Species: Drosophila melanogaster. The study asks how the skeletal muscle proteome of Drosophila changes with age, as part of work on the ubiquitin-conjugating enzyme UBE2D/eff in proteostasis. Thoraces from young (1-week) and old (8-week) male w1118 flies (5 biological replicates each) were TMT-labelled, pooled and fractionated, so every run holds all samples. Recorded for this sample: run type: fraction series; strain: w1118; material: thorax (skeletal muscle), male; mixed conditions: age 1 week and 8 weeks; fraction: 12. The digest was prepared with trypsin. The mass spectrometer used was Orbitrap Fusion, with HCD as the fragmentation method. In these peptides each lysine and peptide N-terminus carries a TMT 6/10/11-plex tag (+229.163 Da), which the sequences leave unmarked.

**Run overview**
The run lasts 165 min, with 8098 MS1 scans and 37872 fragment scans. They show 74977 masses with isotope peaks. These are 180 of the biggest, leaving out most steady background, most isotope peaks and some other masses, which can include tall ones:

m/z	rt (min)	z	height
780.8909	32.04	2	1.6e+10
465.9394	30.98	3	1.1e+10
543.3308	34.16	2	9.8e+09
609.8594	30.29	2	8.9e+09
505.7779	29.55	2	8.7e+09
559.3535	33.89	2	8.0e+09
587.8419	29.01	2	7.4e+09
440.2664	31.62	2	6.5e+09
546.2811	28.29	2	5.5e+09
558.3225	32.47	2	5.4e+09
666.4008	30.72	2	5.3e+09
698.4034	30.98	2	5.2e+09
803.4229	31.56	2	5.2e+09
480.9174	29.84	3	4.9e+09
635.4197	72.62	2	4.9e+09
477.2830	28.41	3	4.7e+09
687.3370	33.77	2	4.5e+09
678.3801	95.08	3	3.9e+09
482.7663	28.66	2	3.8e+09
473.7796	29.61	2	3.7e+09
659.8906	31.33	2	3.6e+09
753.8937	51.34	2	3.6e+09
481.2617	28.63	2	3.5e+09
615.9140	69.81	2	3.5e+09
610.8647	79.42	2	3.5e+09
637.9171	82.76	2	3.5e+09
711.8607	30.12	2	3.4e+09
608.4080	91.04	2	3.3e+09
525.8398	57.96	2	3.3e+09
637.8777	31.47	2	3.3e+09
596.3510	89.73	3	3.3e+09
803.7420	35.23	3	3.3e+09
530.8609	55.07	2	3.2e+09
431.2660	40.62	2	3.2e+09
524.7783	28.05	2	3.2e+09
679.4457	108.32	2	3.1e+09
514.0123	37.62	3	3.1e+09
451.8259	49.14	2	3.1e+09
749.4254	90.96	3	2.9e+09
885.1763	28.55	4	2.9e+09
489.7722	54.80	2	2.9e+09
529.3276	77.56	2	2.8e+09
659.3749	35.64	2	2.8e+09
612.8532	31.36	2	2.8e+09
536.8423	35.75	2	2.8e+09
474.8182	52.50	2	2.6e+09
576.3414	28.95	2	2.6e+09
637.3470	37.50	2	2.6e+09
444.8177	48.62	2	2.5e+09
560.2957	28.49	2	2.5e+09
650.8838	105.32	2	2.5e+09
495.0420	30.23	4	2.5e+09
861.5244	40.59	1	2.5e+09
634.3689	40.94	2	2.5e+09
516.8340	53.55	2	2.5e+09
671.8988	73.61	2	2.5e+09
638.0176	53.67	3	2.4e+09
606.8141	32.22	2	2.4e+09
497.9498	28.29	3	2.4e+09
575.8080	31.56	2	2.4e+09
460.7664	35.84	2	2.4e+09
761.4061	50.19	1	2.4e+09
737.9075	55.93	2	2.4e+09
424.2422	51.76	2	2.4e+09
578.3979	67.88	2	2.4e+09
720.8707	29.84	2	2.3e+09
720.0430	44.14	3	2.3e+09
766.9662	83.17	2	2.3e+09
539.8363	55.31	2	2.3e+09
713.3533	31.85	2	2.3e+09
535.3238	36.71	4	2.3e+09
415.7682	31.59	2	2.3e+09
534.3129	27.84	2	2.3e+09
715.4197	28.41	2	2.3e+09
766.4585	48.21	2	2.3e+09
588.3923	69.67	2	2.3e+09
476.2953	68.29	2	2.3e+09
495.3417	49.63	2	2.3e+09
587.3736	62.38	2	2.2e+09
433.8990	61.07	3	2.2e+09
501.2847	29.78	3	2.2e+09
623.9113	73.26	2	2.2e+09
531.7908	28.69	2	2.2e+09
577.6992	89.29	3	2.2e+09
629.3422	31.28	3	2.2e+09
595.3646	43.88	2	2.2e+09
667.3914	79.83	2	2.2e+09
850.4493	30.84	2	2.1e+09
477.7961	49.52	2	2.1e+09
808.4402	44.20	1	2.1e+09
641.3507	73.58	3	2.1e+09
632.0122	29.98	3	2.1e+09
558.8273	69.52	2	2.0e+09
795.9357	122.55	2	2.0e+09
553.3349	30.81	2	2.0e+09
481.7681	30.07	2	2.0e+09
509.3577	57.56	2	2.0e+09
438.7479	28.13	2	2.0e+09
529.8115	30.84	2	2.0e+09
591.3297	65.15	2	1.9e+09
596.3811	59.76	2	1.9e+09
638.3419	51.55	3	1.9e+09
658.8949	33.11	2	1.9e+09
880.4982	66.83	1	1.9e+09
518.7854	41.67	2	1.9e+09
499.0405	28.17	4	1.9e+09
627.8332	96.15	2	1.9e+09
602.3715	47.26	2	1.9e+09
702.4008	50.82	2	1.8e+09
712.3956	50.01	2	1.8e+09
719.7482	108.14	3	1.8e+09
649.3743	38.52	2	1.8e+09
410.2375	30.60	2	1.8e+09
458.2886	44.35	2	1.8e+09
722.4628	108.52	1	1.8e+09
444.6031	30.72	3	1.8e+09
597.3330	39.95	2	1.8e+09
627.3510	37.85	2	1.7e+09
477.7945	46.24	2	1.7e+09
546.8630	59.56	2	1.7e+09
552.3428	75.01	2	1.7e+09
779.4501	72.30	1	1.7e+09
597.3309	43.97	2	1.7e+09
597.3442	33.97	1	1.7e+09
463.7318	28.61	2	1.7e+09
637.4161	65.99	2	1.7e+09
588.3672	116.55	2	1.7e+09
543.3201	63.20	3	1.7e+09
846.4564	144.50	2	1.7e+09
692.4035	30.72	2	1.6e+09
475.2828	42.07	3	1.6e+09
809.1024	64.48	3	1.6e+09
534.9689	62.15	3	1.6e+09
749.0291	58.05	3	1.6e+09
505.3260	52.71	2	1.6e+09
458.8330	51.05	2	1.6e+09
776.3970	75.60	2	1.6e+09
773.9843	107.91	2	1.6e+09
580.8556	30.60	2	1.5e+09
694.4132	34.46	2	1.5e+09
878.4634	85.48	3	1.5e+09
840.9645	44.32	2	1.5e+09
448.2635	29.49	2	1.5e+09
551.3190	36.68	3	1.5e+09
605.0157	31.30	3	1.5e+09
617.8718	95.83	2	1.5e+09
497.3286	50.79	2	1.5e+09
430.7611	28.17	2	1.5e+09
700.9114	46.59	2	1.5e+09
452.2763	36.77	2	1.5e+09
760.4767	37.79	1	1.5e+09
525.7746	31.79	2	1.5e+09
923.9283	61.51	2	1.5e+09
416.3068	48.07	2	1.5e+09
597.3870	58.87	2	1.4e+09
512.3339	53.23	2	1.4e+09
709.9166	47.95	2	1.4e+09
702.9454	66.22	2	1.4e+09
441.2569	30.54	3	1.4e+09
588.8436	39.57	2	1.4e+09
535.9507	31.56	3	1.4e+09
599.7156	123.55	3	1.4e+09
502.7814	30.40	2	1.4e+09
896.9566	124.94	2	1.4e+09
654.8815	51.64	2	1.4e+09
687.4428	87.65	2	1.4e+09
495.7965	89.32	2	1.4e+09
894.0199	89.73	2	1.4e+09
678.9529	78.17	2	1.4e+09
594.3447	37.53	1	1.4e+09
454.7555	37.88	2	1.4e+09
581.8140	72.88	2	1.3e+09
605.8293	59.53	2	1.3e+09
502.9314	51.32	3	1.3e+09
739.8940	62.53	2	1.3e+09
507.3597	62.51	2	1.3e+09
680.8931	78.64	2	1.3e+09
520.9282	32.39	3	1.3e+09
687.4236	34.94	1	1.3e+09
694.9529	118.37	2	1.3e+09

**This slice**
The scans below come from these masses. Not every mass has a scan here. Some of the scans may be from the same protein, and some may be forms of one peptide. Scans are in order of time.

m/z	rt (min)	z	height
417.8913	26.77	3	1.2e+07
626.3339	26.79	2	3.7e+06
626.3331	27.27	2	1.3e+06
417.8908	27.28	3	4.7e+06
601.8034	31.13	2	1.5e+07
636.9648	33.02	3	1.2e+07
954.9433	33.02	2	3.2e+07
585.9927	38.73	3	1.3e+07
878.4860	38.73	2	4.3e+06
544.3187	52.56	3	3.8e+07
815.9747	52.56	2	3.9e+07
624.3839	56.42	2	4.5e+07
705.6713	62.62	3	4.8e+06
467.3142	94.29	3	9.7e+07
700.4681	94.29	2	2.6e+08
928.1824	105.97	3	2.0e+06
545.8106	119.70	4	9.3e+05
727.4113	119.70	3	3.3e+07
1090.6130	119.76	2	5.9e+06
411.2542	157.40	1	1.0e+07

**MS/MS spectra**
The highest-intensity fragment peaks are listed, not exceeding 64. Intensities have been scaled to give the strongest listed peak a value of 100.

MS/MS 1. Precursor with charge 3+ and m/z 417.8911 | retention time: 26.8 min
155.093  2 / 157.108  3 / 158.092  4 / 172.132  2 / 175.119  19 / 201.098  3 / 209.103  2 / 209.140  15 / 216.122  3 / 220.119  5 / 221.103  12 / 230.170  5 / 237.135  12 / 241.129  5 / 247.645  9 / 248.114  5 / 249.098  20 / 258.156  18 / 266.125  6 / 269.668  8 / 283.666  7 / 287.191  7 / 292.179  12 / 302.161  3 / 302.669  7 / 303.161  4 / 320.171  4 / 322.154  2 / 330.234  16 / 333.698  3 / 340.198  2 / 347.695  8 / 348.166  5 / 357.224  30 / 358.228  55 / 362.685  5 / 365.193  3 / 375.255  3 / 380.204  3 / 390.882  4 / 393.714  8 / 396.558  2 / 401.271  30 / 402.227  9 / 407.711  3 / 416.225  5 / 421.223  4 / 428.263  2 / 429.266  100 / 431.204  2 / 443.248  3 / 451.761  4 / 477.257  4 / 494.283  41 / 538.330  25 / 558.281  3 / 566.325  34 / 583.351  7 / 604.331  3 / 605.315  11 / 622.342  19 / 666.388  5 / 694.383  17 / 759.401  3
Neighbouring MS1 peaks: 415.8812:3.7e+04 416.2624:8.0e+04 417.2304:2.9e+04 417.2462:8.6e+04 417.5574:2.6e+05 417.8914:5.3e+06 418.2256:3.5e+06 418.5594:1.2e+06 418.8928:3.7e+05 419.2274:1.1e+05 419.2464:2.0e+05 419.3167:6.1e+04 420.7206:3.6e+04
Ion assignments:
y1 175.12
y2 322.15
y3 421.22
y4 558.28
b1 287.19
b2 358.23
b3 429.27
b4 566.33
b4++ 283.67
b5 694.38
b5++ 347.70
b6++ 416.23
y1-H2O 157.11
y1-NH3 158.09
y2-CH4SO 258.16
y3-CH4SO 357.22
y4-CH4SO 494.28
y5-CH4SO 622.34
y6-CH4SO 759.40
b6-NH3++ 407.71
a2 330.23
a3 401.27
a4 538.33
a5 666.39
p-CH4SO+++ 396.56
int AH 209.10
int HV-CO 209.14
int HV 237.14
int HQ 266.13
int QHV 365.19
intact tag 230.17
Sequence: GAAHQHVM(+15.99)R (99%)
Protein: GH07301p (CT9987, Q9W0J9)

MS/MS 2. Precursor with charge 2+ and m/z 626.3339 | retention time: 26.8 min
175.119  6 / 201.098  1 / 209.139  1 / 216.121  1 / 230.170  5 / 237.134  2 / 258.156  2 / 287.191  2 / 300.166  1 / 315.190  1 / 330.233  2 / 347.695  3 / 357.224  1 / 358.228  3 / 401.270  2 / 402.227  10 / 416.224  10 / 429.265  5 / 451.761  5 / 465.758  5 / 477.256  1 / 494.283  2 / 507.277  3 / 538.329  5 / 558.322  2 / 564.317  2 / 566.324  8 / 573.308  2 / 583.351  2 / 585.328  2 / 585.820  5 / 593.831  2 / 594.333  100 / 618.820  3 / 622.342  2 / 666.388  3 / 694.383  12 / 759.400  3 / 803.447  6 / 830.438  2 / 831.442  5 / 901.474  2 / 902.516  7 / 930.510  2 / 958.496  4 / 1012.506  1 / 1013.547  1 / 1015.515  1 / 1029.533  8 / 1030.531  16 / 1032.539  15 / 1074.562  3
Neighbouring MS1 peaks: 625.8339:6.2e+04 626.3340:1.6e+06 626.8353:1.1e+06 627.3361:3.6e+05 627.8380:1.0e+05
Same neutral mass as scan 1, at another charge and at about the same time. Shared peaks include scan 1's b1, b2, b3, b4, b5, b5++, b6++ and y1.
Ion assignments:
y1 175.12
b1 287.19
b2 358.23
b3 429.27
b4 566.32
b5 694.38
b5++ 347.70
b6 831.44
b6++ 416.22
b7 930.51
b7++ 465.76
y2-CH4SO 258.16
y3-CH4SO 357.22
y4-CH4SO 494.28
y5-CH4SO 622.34
y6-CH4SO 759.40
y7-CH4SO 830.44
y8-CH4SO 901.47
b8-CH4SO 1013.55
a2 330.23
a3 401.27
a4 538.33
a5 666.39
a6 803.45
a7 902.52
p-CH4SO++ 594.33
intact tag 230.17
Sequence: GAAHQHVM(+15.99)R (99%)
Protein: GH07301p (CT9987, Q9W0J9)

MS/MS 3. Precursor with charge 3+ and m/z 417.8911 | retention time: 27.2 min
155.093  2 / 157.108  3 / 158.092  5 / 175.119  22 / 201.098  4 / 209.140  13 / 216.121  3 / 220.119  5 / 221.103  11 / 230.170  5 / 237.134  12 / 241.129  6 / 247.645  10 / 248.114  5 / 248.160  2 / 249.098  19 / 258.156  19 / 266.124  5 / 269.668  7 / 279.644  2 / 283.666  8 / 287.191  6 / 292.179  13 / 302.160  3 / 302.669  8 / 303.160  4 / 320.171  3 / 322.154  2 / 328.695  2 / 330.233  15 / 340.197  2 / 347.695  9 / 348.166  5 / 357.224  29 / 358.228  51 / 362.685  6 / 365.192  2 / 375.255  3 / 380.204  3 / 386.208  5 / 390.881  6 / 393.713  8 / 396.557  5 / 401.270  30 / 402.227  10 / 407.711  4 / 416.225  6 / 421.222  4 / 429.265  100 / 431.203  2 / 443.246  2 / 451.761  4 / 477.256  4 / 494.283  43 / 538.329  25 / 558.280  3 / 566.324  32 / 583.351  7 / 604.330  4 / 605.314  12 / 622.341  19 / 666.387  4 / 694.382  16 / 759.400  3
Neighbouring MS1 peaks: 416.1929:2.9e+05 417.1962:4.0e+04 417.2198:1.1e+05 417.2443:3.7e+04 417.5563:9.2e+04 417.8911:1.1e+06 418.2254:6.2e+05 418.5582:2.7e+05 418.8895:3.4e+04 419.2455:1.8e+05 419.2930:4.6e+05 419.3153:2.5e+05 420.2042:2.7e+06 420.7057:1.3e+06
The same precursor as scan 1 and at about the same time. The peaks in common include that scan's b4++, b5, b5++, b6++, y1, y2, y3 and y4.
Ion assignments:
y1 175.12
y2 322.15
y3 421.22
y4 558.28
y4++ 279.64
b1 287.19
b2 358.23
b3 429.27
b4 566.32
b4++ 283.67
b5 694.38
b5++ 347.70
b6++ 416.23
y1-H2O 157.11
y1-NH3 158.09
y2-CH4SO 258.16
y3-CH4SO 357.22
y4-CH4SO 494.28
y4-CH4SO++ 247.65
y5-CH4SO 622.34
y6-CH4SO 759.40
b6-NH3++ 407.71
a2 330.23
a3 401.27
a4 538.33
a5 666.39
p-CH4SO+++ 396.56
int HV-CO 209.14
int HV 237.13
int HQ 266.12
int QHV 365.19
intact tag 230.17
Sequence: GAAHQHVM(+15.99)R (99%)
Protein: GH07301p (CT9987, Q9W0J9)

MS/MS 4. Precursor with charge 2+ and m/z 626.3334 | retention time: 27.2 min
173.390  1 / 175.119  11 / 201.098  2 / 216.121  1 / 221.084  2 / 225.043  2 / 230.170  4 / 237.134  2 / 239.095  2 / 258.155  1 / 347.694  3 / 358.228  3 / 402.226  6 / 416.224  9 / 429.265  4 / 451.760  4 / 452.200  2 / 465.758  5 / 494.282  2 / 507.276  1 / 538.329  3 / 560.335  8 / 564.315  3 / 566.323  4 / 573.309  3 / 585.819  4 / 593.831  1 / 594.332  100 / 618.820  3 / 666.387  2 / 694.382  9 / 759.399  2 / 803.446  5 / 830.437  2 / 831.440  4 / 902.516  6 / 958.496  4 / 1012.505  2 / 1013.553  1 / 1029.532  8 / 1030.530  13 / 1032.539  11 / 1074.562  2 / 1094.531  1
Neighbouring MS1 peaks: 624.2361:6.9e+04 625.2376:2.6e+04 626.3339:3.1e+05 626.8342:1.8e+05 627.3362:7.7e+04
Same neutral mass as scan 1, at another charge and at about the same time. The peaks in common include scan 1's b2, b3, b4, b5, b5++, b6++ and y1.
Ion assignments:
y1 175.12
b2 358.23
b3 429.27
b4 566.32
b5 694.38
b5++ 347.69
b6 831.44
b6++ 416.22
b7++ 465.76
y2-CH4SO 258.16
y4-CH4SO 494.28
y6-CH4SO 759.40
y7-CH4SO 830.44
b8-CH4SO 1013.55
a4 538.33
a5 666.39
a6 803.45
p-CH4SO++ 594.33
intact tag 230.17
Sequence: GAAHQHVM(+15.99)R (99%)
Protein: GH07301p (CT9987, Q9W0J9)

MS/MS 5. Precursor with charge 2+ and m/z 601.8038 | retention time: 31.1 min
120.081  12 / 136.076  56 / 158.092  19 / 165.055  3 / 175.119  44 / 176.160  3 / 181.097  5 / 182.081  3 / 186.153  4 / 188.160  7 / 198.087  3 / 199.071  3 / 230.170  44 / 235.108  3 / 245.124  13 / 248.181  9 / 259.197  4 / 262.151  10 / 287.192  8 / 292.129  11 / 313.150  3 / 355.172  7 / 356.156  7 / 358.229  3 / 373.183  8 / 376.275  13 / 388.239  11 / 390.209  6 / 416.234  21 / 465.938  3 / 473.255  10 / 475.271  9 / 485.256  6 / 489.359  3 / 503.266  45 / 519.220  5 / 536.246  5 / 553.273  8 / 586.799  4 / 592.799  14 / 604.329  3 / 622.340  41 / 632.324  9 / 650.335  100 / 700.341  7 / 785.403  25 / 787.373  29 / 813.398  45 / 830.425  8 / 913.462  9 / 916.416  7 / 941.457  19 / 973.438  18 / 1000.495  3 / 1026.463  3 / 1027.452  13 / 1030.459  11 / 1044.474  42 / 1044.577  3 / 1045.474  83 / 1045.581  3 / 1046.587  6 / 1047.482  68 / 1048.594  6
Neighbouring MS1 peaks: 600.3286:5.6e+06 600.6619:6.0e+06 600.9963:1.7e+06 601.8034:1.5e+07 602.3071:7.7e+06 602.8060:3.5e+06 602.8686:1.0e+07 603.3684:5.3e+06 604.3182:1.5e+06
Ion assignments:
y1 175.12
y2 262.15
y3 390.21
y4 553.27
y5 700.34
y6 787.37
y7 916.42
b1 287.19
b2 416.23
b3 503.27
b4 650.34
b5 813.40
b6 941.46
y1-NH3 158.09
y2-NH3 245.12
y3-NH3 373.18
y4-NH3 536.25
b3-H2O 485.26
b4-H2O 632.32
a1 259.20
a2 388.24
a3 475.27
a4 622.34
a5 785.40
a6 913.46
p-H2O++ 592.80
int SF 235.11
int YQ 292.13
immonium F 120.08
immonium Y 136.08
intact tag 230.17
Sequence: GESFYQSR (99%)
Protein: Probable arginine--tRNA ligase, cytoplasmic (ArgRS, Q9VXN4)

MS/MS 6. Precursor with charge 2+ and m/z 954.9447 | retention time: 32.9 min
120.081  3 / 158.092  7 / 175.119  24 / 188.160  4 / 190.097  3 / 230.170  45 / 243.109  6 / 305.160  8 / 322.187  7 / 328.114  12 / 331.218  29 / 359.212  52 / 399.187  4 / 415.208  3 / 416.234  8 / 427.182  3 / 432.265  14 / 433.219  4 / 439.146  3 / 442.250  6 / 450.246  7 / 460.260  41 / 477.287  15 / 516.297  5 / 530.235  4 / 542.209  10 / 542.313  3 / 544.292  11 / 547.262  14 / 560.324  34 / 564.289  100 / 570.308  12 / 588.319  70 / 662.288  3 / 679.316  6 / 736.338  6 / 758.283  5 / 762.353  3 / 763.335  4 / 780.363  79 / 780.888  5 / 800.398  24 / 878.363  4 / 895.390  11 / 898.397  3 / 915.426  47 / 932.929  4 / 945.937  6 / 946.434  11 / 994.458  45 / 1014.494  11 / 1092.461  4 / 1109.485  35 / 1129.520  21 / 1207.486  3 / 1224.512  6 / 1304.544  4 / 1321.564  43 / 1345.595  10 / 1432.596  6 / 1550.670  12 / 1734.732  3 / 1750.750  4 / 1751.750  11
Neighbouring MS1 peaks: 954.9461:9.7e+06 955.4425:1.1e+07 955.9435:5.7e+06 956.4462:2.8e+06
Ion assignments:
y1 175.12
y2 322.19
y3 450.25
y4 564.29
y5 679.32
y6 780.36
y7 895.39
y8 994.46
y9 1109.49
y10 1224.51
y11 1321.56
y13 1550.67
b1 359.21
b2 460.26
b3 588.32
b5 800.40
b6 915.43
b7 1014.49
b8 1129.52
b10 1345.60
y1-NH3 158.09
y2-NH3 305.16
y3-NH3 433.22
y4-NH3 547.26
y5-NH3 662.29
y6-H2O 762.35
y6-NH3 763.34
y7-NH3 878.36
y9-NH3 1092.46
y10-NH3 1207.49
y11-NH3 1304.54
y12-NH3 1432.60
b2-H2O 442.25
b3-H2O 570.31
b6-NH3 898.40
a1 331.22
a2 432.27
a3 560.32
p-H2O++ 945.94
p-NH3++ 946.43
int NQ 243.11
int PDD 328.11
int PDDV 427.18
int PDDVD 542.21
immonium F 120.08
intact tag 230.17
Sequence: ETQPDDVDTDNQFR (99%)
Protein: Protein MIX23 (CG15881-RA, B5X542)

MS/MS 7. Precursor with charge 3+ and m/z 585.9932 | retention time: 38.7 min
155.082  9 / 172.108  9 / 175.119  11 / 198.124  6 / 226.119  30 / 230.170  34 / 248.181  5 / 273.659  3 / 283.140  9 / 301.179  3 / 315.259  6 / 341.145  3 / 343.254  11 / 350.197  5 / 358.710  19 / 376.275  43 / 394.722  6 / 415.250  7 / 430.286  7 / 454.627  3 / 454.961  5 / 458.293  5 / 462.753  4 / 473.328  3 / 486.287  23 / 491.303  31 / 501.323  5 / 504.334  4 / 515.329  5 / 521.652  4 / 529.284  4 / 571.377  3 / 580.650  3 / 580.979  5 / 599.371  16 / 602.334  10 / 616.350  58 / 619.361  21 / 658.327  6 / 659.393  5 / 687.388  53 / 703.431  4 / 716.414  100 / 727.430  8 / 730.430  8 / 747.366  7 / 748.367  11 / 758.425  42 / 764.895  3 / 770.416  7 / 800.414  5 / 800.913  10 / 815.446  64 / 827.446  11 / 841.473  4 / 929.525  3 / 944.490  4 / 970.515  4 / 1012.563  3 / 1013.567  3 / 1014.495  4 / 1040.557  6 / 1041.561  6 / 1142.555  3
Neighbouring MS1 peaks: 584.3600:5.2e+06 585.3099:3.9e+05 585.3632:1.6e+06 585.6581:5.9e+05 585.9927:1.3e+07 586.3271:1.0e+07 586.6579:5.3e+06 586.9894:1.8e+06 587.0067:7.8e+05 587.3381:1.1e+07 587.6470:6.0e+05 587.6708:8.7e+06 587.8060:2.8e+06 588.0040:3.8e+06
Ion assignments:
y1 376.28
y2 491.30
y3 619.36
y4 716.41
y4++ 358.71
b1 343.25
b2 430.29
b3 501.32
b4 616.35
b5 687.39
b6 758.43
b7 815.45
b9 1040.56
y3-NH3 602.33
y3-H2O++ 301.18
y4-NH3++ 350.20
y5-NH3 827.45
y6-NH3++ 462.75
a1 315.26
a3 473.33
a5 659.39
a6 730.43
a9 1012.56
int GP 155.08
int PQ-CO 198.12
int PQ 226.12
int GPQ 283.14
int PQD 341.15
intact tag 230.17
a9 isotope 1013.57
b9 isotope 1041.56
Sequence: ISADAAGPQPQDK (99%)
Protein: Protein penguin (peng, O61345)

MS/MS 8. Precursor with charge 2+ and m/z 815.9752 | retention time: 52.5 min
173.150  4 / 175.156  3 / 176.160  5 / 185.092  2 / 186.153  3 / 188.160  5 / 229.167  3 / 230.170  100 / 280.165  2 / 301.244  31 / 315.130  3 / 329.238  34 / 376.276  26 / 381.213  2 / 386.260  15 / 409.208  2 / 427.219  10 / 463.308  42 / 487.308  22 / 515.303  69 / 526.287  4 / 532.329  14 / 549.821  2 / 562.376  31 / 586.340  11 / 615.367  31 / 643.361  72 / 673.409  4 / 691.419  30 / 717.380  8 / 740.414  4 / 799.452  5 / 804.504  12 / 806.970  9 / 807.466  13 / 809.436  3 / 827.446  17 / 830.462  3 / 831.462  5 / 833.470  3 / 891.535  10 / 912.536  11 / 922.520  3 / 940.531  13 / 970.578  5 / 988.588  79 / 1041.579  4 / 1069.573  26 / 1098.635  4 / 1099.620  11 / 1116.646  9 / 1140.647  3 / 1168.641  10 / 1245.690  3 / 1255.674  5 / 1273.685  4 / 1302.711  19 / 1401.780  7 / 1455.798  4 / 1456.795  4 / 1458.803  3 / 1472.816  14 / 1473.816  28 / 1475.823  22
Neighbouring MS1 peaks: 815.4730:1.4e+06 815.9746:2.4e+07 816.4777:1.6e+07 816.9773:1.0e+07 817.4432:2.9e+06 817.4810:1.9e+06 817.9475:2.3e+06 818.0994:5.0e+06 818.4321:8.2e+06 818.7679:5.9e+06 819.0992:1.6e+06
Ion assignments:
y1 376.28
y2 463.31
y3 562.38
y4 691.42
y5 804.50
y6 891.54
y7 988.59
y8 1116.65
y9 1245.69
y10 1302.71
b1 329.24
b2 386.26
b3 515.30
b4 643.36
b5 740.41
b6 827.45
b7 940.53
b8 1069.57
b9 1168.64
b10 1255.67
y4-H2O 673.41
y7-H2O 970.58
y8-H2O 1098.64
y8-NH3 1099.62
y8-H2O++ 549.82
b6-H2O 809.44
b7-H2O 922.52
a1 301.24
a3 487.31
a4 615.37
a6 799.45
a7 912.54
a8 1041.58
a9 1140.65
p-H2O++ 806.97
p-NH3++ 807.47
int PS 185.09
int GEQ 315.13
int PSIE 427.22
int PSIEV 526.29
intact tag 230.17
Sequence: VGEQPSIEVSK (99%)
Protein: Kurtz arrestin (krz, Q9V393)

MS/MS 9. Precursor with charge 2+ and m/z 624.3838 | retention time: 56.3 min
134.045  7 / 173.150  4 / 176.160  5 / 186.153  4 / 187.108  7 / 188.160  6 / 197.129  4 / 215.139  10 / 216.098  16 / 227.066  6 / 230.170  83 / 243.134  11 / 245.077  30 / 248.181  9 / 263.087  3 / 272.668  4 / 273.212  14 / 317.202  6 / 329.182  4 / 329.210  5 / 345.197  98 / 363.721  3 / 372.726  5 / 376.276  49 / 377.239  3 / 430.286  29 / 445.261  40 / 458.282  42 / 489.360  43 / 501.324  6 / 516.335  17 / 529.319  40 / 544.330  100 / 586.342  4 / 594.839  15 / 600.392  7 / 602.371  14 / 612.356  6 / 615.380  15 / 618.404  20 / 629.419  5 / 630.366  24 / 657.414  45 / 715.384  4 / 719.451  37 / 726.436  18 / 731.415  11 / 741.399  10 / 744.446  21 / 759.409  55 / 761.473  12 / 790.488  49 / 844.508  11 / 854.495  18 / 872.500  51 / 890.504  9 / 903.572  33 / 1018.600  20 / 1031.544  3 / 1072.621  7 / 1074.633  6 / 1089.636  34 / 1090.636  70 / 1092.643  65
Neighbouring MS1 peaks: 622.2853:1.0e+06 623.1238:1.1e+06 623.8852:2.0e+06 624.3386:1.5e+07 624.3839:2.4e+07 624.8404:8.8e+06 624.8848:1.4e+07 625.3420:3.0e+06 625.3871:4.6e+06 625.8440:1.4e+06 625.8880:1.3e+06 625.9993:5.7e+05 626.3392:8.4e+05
Ion assignments:
y1 376.28
y2 489.36
y3 618.40
y4 719.45
y5 790.49
y6 903.57
b1 345.20
b2 458.28
b3 529.32
b4 630.37
b5 759.41
b6 872.50
y3-H2O 600.39
b4-H2O 612.36
b5-H2O 741.40
a1 317.20
a2 430.29
a3 501.32
a4 602.37
a5 731.42
p-H2O++ 615.38
int EL-CO 215.14
int EL 243.13
intact tag 230.17
Sequence: DIATELK (99%)
Protein: Probable arginine--tRNA ligase, cytoplasmic (ArgRS, Q9VXN4)

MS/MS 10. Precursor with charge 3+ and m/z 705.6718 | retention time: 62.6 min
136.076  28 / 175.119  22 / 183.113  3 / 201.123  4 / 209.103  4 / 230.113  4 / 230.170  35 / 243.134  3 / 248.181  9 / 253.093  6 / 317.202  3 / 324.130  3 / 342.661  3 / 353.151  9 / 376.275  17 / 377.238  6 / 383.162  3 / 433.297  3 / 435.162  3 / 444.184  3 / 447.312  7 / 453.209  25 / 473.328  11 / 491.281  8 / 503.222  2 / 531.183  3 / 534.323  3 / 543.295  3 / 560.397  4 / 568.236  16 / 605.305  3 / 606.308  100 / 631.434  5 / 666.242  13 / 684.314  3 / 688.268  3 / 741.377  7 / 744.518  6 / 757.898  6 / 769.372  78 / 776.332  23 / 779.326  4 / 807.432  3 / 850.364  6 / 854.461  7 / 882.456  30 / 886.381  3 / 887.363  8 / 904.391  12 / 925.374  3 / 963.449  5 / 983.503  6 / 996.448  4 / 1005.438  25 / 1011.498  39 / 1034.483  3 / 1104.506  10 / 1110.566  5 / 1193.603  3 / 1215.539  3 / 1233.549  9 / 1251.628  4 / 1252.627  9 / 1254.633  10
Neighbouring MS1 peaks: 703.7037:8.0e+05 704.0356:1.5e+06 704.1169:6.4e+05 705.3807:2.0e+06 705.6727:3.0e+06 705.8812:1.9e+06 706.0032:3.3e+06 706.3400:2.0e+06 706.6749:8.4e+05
Ion assignments:
y1 175.12
y3 453.21
y4 568.24
y5++ 353.15
y6 776.33
y7 904.39
y8 1005.44
y8++ 503.22
y9 1104.51
y10 1233.55
b1 377.24
b2 491.28
b3 606.31
b4 769.37
b5 882.46
b6 1011.50
b7 1110.57
y5-NH3 688.27
y7-H2O 886.38
y7-NH3 887.36
y7-NH3++ 444.18
y10-H2O 1215.54
b8-H2O 1193.60
a4 741.38
a5 854.46
a6 983.50
int VT-H2O 183.11
int VT 201.12
int AH 209.10
int TQ 230.11
int IE 243.13
int HD 253.09
int AHD 324.13
int HDYD 531.18
immonium Y 136.08
intact tag 230.17
Sequence: FNDYIEVTQAHDYDR (99%)
Protein: Uncharacterized protein, isoform D (CG12604, Q9VZN0)

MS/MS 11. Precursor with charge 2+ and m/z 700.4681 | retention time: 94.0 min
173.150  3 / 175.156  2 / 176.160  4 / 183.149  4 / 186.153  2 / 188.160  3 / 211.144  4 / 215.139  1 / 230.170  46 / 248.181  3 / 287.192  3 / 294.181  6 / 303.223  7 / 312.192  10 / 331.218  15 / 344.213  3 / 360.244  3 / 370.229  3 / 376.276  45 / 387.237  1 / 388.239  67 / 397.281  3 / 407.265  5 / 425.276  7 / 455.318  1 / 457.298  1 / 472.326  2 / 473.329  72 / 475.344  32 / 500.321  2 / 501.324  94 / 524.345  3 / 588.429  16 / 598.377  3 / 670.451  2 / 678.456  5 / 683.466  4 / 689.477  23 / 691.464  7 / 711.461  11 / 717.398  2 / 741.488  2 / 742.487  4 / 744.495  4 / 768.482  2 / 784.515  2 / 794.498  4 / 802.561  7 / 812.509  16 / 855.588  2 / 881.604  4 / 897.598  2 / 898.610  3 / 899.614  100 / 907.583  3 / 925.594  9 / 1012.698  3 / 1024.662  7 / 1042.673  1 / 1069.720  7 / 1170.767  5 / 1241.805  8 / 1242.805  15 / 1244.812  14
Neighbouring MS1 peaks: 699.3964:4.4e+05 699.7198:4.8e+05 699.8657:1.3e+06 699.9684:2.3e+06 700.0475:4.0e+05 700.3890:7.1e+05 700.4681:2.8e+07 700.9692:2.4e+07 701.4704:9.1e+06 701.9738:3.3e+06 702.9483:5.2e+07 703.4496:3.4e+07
Ion assignments:
y1 376.28
y2 475.34
y3 588.43
y4 689.48
y5 802.56
y6 899.61
y7 1012.70
y8 1069.72
b1 331.22
b2 388.24
b3 501.32
b4 598.38
b5 711.46
b6 812.51
b7 925.59
b8 1024.66
y6-H2O 881.60
b2-H2O 370.23
b6-H2O 794.50
b7-H2O 907.58
a1 303.22
a2 360.24
a3 473.33
a5 683.47
a6 784.52
a7 897.60
p-H2O++ 691.46
int IP-CO 183.15
int IP 211.14
int LT 215.14
int PLT-H2O 294.18
int PLT 312.19
int IPLT 425.28
int PLTIV 524.35
intact tag 230.17
Sequence: TGIPLTIVK (99%)
Protein: Probable arginine--tRNA ligase, cytoplasmic (ArgRS, Q9VXN4)

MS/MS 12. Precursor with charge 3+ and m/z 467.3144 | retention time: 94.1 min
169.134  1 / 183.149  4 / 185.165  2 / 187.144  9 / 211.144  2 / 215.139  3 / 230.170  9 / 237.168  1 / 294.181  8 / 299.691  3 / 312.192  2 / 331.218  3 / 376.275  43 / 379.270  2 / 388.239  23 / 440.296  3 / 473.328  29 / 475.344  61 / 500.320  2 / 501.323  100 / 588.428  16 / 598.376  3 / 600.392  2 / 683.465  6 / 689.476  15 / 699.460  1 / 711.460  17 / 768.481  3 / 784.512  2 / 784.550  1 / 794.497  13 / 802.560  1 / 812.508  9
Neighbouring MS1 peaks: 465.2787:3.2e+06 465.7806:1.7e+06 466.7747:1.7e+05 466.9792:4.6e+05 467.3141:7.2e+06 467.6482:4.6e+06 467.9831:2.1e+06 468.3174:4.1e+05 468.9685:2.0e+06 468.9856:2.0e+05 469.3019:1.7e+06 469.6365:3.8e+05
The same neutral mass as scan 11, at another charge and at about the same time. Recurring here: that scan's b4, b5, b6, y1, y2, y3, y4 and y5.
Ion assignments:
y1 376.28
y2 475.34
y3 588.43
y4 689.48
y5 802.56
b1 331.22
b2 388.24
b3 501.32
b4 598.38
b5 711.46
b6 812.51
y5-H2O 784.55
b6-H2O 794.50
a3 473.33
a5 683.47
a6 784.51
int IP-CO 183.15
int LT-CO 187.14
int IP 211.14
int LT 215.14
int PLT-H2O 294.18
int PLT 312.19
intact tag 230.17
Sequence: TGIPLTIVK (99%)
Protein: Probable arginine--tRNA ligase, cytoplasmic (ArgRS, Q9VXN4)

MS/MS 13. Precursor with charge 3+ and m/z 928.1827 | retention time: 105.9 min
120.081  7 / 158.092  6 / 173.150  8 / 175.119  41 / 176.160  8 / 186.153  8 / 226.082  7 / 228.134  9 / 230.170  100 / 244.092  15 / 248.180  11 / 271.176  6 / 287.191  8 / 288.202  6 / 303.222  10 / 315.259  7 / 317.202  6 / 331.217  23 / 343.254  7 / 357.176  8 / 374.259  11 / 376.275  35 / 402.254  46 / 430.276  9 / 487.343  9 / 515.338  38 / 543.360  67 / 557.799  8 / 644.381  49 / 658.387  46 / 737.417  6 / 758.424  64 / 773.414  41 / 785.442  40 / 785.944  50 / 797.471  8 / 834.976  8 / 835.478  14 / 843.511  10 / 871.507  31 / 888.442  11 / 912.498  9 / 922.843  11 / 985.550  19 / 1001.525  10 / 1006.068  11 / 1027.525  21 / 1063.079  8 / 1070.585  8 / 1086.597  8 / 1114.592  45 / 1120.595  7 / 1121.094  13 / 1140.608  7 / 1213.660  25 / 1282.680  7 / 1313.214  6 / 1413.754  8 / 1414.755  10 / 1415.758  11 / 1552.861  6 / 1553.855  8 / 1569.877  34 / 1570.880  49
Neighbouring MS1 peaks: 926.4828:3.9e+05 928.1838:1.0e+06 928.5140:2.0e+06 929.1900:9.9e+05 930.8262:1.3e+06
Ion assignments:
y1 175.12
y2 288.20
y4 430.28
y5 543.36
y6 658.39
y7 773.41
y8 888.44
y9 1001.53
y12 1569.88
y12++ 785.44
y13++ 834.98
b1 331.22
b2 402.25
b3 515.34
b4 644.38
b5 758.42
b6 871.51
b7 985.55
b8 1114.59
b9 1213.66
b15++ 1063.08
b16++ 1120.60
y1-NH3 158.09
y2-NH3 271.18
y12-NH3 1552.86
a1 303.22
a2 374.26
a3 487.34
a6 843.51
a8 1086.60
int EN-H2O 226.08
int NL 228.13
int EN 244.09
int IEN 357.18
int PNKLD 797.47
int PNKLDD 912.50
intact tag 230.17
y12++ isotope 785.94
y13++ isotope 835.48
b16++ isotope 1121.09
y12-NH3 isotope 1553.86
y12 isotope 1570.88
Sequence: TAIENLNEVPNKLDDDIAALR (99%)
Protein: RE21492p (CG1211, A8E768)

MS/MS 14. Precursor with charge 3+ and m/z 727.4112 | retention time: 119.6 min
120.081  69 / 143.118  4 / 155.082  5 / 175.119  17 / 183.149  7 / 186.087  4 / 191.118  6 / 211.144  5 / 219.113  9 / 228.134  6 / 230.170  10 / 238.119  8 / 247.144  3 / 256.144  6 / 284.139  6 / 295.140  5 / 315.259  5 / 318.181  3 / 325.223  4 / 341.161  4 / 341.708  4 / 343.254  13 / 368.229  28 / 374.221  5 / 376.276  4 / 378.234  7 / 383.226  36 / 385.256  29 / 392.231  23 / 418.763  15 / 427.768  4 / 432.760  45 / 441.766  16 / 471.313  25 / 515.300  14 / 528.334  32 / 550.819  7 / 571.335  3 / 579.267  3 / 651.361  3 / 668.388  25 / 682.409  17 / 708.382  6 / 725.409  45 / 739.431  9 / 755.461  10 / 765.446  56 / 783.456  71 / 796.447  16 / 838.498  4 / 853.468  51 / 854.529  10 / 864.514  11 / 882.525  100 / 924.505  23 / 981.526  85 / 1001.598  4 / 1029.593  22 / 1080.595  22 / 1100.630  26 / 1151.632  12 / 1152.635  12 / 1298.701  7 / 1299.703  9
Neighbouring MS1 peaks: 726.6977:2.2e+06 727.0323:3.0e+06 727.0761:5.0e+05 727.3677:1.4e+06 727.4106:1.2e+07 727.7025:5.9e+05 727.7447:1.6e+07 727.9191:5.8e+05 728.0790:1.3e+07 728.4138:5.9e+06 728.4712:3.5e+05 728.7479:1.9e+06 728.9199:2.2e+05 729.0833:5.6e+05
Ion assignments:
y1 175.12
y3 385.26
y4 571.34
y5 668.39
y6 725.41
y7 796.45
y8 853.47
y9 924.51
y10 981.53
y11 1080.60
y12 1151.63
y13 1298.70
b1 343.25
b2 471.31
b3 528.33
b5 682.41
b6 783.46
b7 882.53
b8 1029.59
b9 1100.63
y3-NH3 368.23
y5-NH3 651.36
y6-NH3 708.38
b6-H2O 765.45
b7-H2O 864.51
a1 315.26
a6 755.46
a7 854.53
a8 1001.60
int GP 155.08
int PI-CO 183.15
int QG 186.09
int FA-CO 191.12
int PI 211.14
int FA 219.11
int AVG 228.13
int VF 247.14
int PW-CO 256.14
int PW 284.14
int VFA 318.18
int GPW 341.16
immonium F 120.08
intact tag 230.17
y12 isotope 1152.64
y13 isotope 1299.70
Sequence: IQGPGTVFAVGAGAGPWPIR (99%)
Protein: GH07301p (CT9987, Q9W0J9)

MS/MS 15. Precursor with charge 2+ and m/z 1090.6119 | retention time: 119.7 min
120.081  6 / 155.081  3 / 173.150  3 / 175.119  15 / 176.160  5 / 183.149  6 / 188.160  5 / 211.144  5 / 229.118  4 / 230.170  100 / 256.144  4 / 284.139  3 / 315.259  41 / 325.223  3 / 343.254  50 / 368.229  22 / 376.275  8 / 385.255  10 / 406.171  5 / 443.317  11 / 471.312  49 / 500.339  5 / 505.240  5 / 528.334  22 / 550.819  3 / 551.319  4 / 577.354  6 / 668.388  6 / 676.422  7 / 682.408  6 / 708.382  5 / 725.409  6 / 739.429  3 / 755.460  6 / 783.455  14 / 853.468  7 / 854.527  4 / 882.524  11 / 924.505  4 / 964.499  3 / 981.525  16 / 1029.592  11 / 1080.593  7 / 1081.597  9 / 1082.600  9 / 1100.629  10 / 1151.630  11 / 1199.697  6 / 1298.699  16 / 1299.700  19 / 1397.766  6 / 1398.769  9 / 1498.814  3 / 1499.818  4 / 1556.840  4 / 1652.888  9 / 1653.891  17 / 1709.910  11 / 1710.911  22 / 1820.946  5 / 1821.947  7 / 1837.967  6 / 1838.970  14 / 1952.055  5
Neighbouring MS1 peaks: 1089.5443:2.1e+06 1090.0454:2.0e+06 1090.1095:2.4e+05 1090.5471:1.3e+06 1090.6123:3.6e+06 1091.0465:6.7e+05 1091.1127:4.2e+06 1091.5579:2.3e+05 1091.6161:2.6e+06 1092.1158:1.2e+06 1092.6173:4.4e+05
The same neutral mass as scan 14, in a different charge state and at about the same time. Recurring here: that scan's y5, y6, y8, y9, y10, y11, y12 and y13.
Ion assignments:
y1 175.12
y3 385.26
y5 668.39
y6 725.41
y8 853.47
y9 924.51
y10 981.53
y11 1080.59
y12 1151.63
y13 1298.70
y14 1397.77
y15 1498.81
y17 1652.89
y18 1709.91
y19 1837.97
b1 343.25
b2 471.31
b3 528.33
b5 682.41
b6 783.46
b7 882.52
b8 1029.59
b9 1100.63
b10 1199.70
y3-NH3 368.23
y6-NH3 708.38
y10-NH3 964.50
y19-NH3 1820.95
a1 315.26
a2 443.32
a3 500.34
a6 755.46
a7 854.53
p-H2O++ 1081.60
int GP 155.08
int PI-CO 183.15
int PI 211.14
int PW-CO 256.14
int PW 284.14
immonium F 120.08
intact tag 230.17
y13 isotope 1299.70
y14 isotope 1398.77
y15 isotope 1499.82
y17 isotope 1653.89
y18 isotope 1710.91
y19-NH3 isotope 1821.95
Sequence: IQGPGTVFAVGAGAGPWPIR (99%)
Protein: GH07301p (CT9987, Q9W0J9)

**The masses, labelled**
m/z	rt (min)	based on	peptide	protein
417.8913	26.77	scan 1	GAAHQHVM(+15.99)R	GH07301p (Q9W0J9)
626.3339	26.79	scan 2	GAAHQHVM(+15.99)R	GH07301p (Q9W0J9)
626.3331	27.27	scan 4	GAAHQHVM(+15.99)R	GH07301p (Q9W0J9)
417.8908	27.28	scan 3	GAAHQHVM(+15.99)R	GH07301p (Q9W0J9)
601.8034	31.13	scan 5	GESFYQSR	ArgRS
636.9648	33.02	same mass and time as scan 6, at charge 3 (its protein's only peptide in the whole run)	ETQPDDVDTDNQFR	Protein MIX23 (B5X542) (rests on one peptide)
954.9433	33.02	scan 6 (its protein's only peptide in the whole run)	ETQPDDVDTDNQFR	Protein MIX23 (B5X542) (rests on one peptide)
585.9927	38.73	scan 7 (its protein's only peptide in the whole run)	ISADAAGPQPQDK	peng (rests on one peptide)
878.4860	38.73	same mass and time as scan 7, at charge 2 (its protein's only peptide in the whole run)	ISADAAGPQPQDK	peng (rests on one peptide)
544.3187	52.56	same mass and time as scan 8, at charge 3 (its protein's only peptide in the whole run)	VGEQPSIEVSK	krz (rests on one peptide)
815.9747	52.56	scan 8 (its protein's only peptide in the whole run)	VGEQPSIEVSK	krz (rests on one peptide)
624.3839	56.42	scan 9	DIATELK	ArgRS
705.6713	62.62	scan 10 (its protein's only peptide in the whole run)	FNDYIEVTQAHDYDR	Uncharacterized protein, isoform D (Q9VZN0) (rests on one peptide)
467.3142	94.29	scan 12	TGIPLTIVK	ArgRS
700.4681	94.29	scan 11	TGIPLTIVK	ArgRS
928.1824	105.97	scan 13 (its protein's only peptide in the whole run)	TAIENLNEVPNKLDDDIAALR	RE21492p (A8E768) (rests on one peptide)
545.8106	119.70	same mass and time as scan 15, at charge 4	IQGPGTVFAVGAGAGPWPIR	GH07301p (Q9W0J9)
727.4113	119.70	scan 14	IQGPGTVFAVGAGAGPWPIR	GH07301p (Q9W0J9)
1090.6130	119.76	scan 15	IQGPGTVFAVGAGAGPWPIR	GH07301p (Q9W0J9)
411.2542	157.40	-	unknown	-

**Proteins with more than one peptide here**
- Scans 1, 2, 3, 4, 14 and 15: 2 peptides of GH07301p (CT9987, Q9W0J9). These scans cover residues 97-116 and 220-228 of its 322 residues.
- Scans 5, 9, 11 and 12: 3 peptides of Probable arginine--tRNA ligase, cytoplasmic (ArgRS, Q9VXN4). These scans cover residues 141-147, 338-345 and 375-383 of its 665 residues.